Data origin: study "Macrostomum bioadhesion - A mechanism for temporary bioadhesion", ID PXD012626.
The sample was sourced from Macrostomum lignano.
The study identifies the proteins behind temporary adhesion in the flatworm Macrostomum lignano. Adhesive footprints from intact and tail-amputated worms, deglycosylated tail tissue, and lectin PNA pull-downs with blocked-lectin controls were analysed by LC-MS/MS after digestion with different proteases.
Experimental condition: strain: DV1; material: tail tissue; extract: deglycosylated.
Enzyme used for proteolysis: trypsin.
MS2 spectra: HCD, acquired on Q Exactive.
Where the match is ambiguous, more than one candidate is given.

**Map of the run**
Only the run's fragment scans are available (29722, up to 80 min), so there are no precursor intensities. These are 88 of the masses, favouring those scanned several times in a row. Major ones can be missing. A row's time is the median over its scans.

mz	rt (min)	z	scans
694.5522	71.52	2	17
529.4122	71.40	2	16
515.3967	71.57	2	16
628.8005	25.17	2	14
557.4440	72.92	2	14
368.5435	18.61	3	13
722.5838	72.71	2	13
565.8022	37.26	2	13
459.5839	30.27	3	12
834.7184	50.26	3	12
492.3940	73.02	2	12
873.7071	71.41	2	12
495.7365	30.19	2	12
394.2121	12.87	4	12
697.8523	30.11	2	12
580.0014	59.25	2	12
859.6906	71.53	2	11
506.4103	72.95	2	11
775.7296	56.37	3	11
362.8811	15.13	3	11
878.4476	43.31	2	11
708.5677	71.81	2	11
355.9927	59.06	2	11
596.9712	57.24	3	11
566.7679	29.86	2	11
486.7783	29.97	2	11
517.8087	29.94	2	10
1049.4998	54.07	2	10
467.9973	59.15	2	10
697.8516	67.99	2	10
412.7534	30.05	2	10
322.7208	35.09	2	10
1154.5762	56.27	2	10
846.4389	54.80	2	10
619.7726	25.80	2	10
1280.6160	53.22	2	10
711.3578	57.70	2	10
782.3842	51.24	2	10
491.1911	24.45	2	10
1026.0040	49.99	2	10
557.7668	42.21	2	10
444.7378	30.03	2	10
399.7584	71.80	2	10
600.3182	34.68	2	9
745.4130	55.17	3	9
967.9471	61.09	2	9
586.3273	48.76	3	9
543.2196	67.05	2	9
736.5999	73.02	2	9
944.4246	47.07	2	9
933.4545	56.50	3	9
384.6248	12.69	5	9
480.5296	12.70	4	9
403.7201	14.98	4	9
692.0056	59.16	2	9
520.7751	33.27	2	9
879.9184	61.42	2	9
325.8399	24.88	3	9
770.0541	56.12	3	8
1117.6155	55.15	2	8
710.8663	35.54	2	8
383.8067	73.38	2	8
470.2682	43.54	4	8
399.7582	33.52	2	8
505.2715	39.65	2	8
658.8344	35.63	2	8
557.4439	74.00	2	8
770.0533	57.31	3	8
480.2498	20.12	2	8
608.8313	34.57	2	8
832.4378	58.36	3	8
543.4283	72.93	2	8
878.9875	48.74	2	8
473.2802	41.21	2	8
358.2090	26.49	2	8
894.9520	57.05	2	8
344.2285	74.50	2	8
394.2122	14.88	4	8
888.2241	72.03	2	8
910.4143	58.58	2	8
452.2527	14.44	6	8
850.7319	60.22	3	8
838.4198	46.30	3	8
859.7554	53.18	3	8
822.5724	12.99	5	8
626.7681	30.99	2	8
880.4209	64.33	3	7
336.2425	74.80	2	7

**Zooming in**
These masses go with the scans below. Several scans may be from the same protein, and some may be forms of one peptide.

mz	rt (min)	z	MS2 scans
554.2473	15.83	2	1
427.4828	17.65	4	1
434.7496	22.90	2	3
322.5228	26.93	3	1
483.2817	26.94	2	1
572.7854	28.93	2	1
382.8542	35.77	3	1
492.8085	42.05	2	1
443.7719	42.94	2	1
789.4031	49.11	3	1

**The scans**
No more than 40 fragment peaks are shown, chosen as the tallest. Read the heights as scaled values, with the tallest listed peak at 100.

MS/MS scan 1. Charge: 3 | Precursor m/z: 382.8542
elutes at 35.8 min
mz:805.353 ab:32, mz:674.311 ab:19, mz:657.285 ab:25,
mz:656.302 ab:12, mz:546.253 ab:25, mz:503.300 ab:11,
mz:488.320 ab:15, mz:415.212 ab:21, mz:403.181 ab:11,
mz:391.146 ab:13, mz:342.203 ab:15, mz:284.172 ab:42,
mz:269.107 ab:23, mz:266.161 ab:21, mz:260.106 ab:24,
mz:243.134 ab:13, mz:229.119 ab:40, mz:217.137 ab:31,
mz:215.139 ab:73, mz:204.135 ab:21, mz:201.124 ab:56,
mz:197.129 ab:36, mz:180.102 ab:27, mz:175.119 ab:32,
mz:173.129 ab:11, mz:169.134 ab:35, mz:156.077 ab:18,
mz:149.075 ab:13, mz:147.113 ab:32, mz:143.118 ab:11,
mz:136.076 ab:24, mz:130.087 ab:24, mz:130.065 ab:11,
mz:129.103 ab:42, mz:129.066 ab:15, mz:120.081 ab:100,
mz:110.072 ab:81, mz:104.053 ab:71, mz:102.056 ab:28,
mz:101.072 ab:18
Peptide call: VEIMQMMHK
Reliability: 0.99
Not ruled out: n/a
Source protein: Methionine aminopeptidase 2 (A0A1I8FXI6)
Fragment ions:
101.072,immonium Q
102.056,immonium E
104.053,immonium M
110.072,immonium H
129.103,y1-H2O
130.087,y1-NH3
147.113,y1
201.124,a2
215.139,int(EI-CO)
229.119,b2
243.134,int(EI)
260.106,int(MQ)
266.161,y2-H2O
269.107,int(MH)
284.172,y2
342.203,b3
391.146,int(MQM)
403.181,y6^2
415.212,y3
546.253,y4
657.285,y5-NH3
674.311,y5
805.353,y6

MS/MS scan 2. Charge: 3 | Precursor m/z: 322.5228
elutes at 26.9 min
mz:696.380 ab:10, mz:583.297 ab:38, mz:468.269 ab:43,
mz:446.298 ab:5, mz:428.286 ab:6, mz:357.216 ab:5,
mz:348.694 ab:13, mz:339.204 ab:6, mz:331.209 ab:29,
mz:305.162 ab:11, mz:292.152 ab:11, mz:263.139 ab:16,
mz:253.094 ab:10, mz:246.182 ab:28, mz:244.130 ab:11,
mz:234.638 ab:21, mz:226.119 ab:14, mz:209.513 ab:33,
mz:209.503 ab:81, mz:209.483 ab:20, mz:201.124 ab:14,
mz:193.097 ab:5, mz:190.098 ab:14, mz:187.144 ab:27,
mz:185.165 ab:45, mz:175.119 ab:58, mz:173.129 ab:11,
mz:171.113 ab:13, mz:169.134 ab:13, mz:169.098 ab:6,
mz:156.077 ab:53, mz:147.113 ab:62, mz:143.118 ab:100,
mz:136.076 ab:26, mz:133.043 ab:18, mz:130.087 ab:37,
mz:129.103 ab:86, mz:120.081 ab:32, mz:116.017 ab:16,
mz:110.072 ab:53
Peptide call: GLVLDHGVR
Reliability: 0.99
Not ruled out: n/a
Source protein: Methionine aminopeptidase 2 (A0A1I8FXI6)
Fragment ions:
110.072,immonium H
143.118,a2
171.113,b2
175.119,y1
234.638,y4^2
292.152,y5^2
331.209,y3
348.694,y6^2
468.269,y4
583.297,y5
696.380,y6

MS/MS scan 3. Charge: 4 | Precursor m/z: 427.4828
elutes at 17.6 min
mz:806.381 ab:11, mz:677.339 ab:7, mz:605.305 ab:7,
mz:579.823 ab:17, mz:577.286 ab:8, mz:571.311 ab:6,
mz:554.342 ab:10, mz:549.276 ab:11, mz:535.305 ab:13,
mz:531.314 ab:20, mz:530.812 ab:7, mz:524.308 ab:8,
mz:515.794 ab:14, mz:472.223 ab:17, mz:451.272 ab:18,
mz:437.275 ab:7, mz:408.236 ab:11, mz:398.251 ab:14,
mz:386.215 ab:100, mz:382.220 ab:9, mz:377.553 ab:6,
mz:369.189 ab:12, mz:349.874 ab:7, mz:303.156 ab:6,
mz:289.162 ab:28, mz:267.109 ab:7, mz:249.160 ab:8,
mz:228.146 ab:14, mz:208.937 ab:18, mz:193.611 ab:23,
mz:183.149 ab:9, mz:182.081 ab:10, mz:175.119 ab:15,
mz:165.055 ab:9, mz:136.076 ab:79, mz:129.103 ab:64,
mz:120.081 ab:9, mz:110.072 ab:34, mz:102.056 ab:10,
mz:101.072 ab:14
Peptide call: RAPTKPIHEQYPGGR
Reliability: 0.99
Not ruled out: n/a
Source protein: Methionine aminopeptidase 2 (A0A1I8FXI6)
Fragment ions:
101.072,immonium Q
102.056,immonium E
110.072,immonium H
136.076,immonium Y
175.119,y1
193.611,y4^2
228.146,b2
267.109,int(HE)
289.162,y3
369.189,y4-NH3
386.215,y4
408.236,b4-H2O
451.272,b8^2
472.223,y8^2
515.794,b9^2
549.276,y5
554.342,b5
571.311,b10-NH3^2
577.286,y10^2
579.823,b10^2
605.305,int(PIHEQ)
677.339,y6
806.381,y7

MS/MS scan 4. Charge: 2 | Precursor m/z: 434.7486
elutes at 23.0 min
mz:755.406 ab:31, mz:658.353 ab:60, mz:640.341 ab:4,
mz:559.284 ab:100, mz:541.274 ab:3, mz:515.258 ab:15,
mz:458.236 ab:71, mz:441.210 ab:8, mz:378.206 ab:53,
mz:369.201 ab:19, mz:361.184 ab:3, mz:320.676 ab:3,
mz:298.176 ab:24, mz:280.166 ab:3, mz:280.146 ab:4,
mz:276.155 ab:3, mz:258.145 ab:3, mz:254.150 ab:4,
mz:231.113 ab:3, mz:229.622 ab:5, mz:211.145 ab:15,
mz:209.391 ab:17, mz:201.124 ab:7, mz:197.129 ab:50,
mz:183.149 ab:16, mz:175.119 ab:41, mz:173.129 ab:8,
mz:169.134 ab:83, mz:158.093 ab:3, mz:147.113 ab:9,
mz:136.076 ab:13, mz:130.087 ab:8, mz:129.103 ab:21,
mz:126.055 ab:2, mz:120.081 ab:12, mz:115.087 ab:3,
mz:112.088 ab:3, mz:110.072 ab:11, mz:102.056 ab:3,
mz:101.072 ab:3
Peptide call: IPVTPADR
Reliability: 0.99
Not ruled out: n/a
Source protein: Methionine aminopeptidase 2 (A0A1I8FXI6)
Fragment ions:
112.088,immonium R-NH3
158.093,y1-NH3
169.134,int(PV-CO)
173.129,int(VT-CO)
175.119,y1
183.149,a2
197.129,int(PV)
201.124,int(VT)
211.145,b2
229.622,y4^2
280.146,y5^2
280.166,int(PVT-H2O)
298.176,int(PVT)
320.676,y6-H2O^2
361.184,y3
369.201,y7-H2O^2
378.206,y7^2
441.210,y4-NH3
458.236,y4
541.274,y5-H2O
559.284,y5
640.341,y6-H2O
658.353,y6
755.406,y7

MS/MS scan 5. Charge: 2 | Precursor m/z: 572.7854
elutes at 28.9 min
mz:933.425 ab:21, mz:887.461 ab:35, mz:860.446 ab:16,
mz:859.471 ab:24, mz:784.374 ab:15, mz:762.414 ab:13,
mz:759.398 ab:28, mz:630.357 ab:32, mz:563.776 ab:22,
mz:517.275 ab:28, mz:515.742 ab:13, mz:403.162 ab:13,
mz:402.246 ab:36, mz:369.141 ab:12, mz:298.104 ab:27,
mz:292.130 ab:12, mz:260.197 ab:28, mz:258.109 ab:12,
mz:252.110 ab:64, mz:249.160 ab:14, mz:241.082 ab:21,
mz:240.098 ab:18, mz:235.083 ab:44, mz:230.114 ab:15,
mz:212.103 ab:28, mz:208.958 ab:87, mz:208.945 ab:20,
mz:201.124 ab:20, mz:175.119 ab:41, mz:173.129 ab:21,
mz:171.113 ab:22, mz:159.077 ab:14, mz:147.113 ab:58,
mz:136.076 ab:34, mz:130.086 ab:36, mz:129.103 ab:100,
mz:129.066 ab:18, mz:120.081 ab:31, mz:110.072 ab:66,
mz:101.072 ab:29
Peptide call: QEGAELDLNR
Reliability: 0.99
Not ruled out: n/a
Source protein: Methionine aminopeptidase 2 (A0A1I8FXI6)
Fragment ions:
101.072,a1
175.119,y1
230.114,a2
240.098,b2-H2O
241.082,b2-NH3
258.109,b2
298.104,b3-NH3
369.141,b4-NH3
402.246,y3
517.275,y4
563.776,precursor-H2O^2
630.357,y5
759.398,y6
887.461,y8

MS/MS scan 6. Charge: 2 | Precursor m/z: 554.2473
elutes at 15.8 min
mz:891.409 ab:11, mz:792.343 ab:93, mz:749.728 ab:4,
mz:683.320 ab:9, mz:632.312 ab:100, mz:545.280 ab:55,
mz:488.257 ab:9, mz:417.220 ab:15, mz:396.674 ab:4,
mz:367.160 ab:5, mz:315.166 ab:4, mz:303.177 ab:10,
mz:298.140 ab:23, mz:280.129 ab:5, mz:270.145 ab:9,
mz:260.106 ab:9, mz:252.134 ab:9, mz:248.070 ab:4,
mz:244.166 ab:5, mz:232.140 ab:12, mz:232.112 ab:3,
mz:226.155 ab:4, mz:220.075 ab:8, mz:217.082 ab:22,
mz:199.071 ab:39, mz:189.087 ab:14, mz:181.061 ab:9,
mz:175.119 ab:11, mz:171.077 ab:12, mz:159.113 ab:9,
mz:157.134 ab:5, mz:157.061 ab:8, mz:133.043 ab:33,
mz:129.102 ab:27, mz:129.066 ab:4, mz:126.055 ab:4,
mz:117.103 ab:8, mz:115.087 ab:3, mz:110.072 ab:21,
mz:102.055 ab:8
Peptide call: ESVC(cam)SGANAGR
Reliability: 0.99
Not ruled out: n/a
Source protein: Methionine aminopeptidase 2 (A0A1I8FXI6)
Fragment ions:
102.055,a1
129.066,int(GA)
133.043,immonium C(cam)
175.119,y1
189.087,a2
199.071,b2-H2O
217.082,b2
220.075,int(C(cam)S-CO)
232.112,int(VC(cam)-CO)
232.140,y2
248.070,int(C(cam)S)
260.106,int(VC(cam))
298.140,b3-H2O
303.177,y3
396.674,y8^2
417.220,y4
488.257,y5
545.280,y6
632.312,y7
792.343,y8
891.409,y9

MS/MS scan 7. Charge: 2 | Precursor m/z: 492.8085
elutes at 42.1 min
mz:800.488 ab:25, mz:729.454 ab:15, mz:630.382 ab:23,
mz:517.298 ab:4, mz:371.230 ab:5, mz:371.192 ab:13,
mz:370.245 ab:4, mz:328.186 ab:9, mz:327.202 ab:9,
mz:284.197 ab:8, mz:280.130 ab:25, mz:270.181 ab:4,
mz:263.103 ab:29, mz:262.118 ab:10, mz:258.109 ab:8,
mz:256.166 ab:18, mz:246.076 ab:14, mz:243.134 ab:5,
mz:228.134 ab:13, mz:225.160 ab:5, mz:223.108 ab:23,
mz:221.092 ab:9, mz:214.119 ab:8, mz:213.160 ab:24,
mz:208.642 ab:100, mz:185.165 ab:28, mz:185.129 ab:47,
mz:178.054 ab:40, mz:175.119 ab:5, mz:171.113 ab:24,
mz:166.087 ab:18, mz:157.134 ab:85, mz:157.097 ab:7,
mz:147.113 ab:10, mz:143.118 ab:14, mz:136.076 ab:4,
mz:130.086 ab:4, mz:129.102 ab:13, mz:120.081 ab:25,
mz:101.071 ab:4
Peptide call: ALAVLEQIK
Reliability: 0.99
Not ruled out: n/a
Source protein: Methionine aminopeptidase 2 (A0A1I8FXI6)
Fragment ions:
101.071,immonium Q
129.102,y1-H2O
130.086,y1-NH3
147.113,y1
157.134,a2
185.129,b2
256.166,b3
284.197,int(LAV)
370.245,y3-H2O
371.192,int(LEQ)
371.230,y3-NH3
517.298,y4
630.382,y5
729.454,y6
800.488,y7

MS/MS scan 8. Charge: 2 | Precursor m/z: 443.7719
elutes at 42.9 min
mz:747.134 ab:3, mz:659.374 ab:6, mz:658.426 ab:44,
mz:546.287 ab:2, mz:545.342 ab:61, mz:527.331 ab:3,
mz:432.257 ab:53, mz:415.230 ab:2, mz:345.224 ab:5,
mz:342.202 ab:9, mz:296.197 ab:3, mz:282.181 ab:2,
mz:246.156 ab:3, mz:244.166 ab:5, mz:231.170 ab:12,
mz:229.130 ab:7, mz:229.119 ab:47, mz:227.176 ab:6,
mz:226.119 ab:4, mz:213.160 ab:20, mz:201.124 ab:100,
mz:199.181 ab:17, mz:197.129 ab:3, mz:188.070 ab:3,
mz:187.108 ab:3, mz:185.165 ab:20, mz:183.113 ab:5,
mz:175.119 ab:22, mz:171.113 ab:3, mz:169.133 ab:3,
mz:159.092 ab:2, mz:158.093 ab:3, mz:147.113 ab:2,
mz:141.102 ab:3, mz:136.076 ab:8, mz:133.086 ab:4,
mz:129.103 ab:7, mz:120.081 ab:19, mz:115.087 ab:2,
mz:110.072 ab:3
Peptide call: DLLLSVAR
Reliability: 0.99
Not ruled out: n/a
Source protein: Methionine aminopeptidase 2 (A0A1I8FXI6)
Fragment ions:
158.093,y1-NH3
171.113,int(VA)
175.119,y1
187.108,int(SV)
199.181,int(LL-CO)
201.124,a2
227.176,int(LL)
229.119,b2
229.130,y2-NH3
246.156,y2
342.202,b3
345.224,y3
415.230,y4-NH3
432.257,y4
527.331,y5-H2O
545.342,y5
658.426,y6

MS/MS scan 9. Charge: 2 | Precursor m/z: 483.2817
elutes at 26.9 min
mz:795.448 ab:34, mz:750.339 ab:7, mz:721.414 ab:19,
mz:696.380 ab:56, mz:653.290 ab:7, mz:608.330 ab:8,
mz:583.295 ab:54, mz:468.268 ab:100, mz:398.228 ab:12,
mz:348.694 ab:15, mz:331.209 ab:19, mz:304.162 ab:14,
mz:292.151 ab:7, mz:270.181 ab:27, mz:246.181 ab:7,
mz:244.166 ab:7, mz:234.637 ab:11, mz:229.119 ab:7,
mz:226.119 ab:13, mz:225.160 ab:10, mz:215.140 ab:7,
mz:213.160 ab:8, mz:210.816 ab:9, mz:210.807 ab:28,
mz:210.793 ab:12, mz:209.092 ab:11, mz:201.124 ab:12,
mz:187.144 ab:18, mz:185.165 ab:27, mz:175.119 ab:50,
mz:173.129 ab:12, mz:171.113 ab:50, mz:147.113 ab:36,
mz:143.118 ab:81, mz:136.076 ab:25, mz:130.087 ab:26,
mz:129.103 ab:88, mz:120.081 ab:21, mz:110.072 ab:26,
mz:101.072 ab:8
Same neutral mass as scan 2, at another charge and at about the same time. Shared peaks include scan 2's y1, y3, y4, y4^2, y5, y5^2, y6 and y6^2.
Peptide call: GLVLDHGVR
Reliability: 0.99
Not ruled out: n/a
Source protein: Methionine aminopeptidase 2 (A0A1I8FXI6)
Fragment ions:
110.072,immonium H
143.118,a2
171.113,b2
175.119,y1
185.165,int(LV-CO)
201.124,int(LD-CO)
213.160,int(LV)
229.119,int(LD)
234.637,y4^2
270.181,b3
292.151,y5^2
331.209,y3
348.694,y6^2
398.228,y7^2
468.268,y4
583.295,y5
696.380,y6
795.448,y7

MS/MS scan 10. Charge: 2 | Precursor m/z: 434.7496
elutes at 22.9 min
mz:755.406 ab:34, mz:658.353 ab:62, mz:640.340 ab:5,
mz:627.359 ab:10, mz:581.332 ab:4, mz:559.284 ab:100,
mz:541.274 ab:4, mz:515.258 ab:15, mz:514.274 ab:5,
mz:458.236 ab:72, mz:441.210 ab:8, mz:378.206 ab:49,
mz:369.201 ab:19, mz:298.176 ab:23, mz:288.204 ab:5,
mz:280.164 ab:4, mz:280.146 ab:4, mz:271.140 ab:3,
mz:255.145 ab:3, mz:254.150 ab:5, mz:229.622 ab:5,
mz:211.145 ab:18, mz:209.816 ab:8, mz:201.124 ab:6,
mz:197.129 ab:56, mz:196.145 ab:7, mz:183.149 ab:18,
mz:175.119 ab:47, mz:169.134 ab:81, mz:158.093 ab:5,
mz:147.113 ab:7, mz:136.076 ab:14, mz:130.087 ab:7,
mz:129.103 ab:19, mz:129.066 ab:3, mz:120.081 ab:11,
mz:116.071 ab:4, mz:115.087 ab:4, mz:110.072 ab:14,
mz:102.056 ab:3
The same precursor as scan 4 and at about the same time. The peaks in common include that scan's y1, y4, y4^2, y5, y5^2, y6, y7 and y7^2.
Peptide call: IPVTPADR
Reliability: 0.99
Not ruled out: n/a
Source protein: Methionine aminopeptidase 2 (A0A1I8FXI6)
Fragment ions:
158.093,y1-NH3
169.134,int(PV-CO)
175.119,y1
183.149,a2
197.129,int(PV)
201.124,int(VT)
211.145,b2
229.622,y4^2
271.140,y5-H2O^2
280.146,y5^2
280.164,int(PVT-H2O)
298.176,int(PVT)
369.201,y7-H2O^2
378.206,y7^2
441.210,y4-NH3
458.236,y4
541.274,y5-H2O
559.284,y5
640.340,y6-H2O
658.353,y6
755.406,y7

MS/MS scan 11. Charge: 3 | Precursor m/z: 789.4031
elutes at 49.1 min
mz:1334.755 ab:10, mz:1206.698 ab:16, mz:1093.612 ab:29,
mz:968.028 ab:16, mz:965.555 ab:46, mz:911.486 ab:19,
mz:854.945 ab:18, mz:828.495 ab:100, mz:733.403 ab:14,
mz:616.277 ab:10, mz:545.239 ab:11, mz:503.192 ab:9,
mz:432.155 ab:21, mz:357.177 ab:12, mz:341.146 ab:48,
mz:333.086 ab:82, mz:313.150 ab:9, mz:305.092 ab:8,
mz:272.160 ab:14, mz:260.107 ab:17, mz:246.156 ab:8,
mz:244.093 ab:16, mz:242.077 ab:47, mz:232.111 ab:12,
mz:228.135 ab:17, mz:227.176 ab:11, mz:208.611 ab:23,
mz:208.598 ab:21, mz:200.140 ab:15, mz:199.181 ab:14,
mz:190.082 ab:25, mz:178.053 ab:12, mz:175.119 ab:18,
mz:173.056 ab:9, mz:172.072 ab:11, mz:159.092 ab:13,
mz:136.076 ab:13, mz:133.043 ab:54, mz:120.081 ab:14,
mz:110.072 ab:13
Peptide call: DGC(cam)VLLNEMQIQHPTASLIAR
Reliability: 0.99
Not ruled out: n/a
Source protein: Methionine aminopeptidase 2 (A0A1I8FXI6)
Fragment ions:
110.072,immonium H
133.043,immonium C(cam)
173.056,b2
175.119,y1
199.181,int(LL-CO)
200.140,int(LN-CO)
227.176,int(LL)
228.135,int(LN)
232.111,int(C(cam)V-CO)
244.093,int(NE)
246.156,y2
260.107,int(C(cam)V)
272.160,int(ASL)
305.092,a3
333.086,b3
357.177,int(LNE)
432.155,b4
503.192,int(NEMQ)
545.239,b5
733.403,y13^2
828.495,y8
854.945,y15^2
911.486,y16^2
965.555,y9
968.028,y17^2
1093.612,y10
1206.698,y11
1334.755,y12

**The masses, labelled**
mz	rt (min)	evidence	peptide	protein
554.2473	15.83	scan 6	ESVC(cam)SGANAGR	Methionine aminopeptidase 2 (A0A1I8FXI6)
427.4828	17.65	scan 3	RAPTKPIHEQYPGGR	Methionine aminopeptidase 2 (A0A1I8FXI6)
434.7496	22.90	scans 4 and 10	IPVTPADR	Methionine aminopeptidase 2 (A0A1I8FXI6)
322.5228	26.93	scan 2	GLVLDHGVR	Methionine aminopeptidase 2 (A0A1I8FXI6)
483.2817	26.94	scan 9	GLVLDHGVR	Methionine aminopeptidase 2 (A0A1I8FXI6)
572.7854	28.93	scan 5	QEGAELDLNR	Methionine aminopeptidase 2 (A0A1I8FXI6)
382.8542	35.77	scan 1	VEIMQMMHK	Methionine aminopeptidase 2 (A0A1I8FXI6)
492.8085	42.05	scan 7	ALAVLEQIK	Methionine aminopeptidase 2 (A0A1I8FXI6)
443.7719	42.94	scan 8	DLLLSVAR	Methionine aminopeptidase 2 (A0A1I8FXI6)
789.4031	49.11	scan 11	DGC(cam)VLLNEMQIQHPTASLIAR	Methionine aminopeptidase 2 (A0A1I8FXI6)

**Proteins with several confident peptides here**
- Scans 1, 2, 3, 4, 5, 6, 7, 8, 9, 10 and 11: 9 peptides of Methionine aminopeptidase 2 (A0A1I8FXI6). These scans cover residues 101-115, 519-539, 590-614, 642-660, 670-678 and 740-750 of its 996 residues.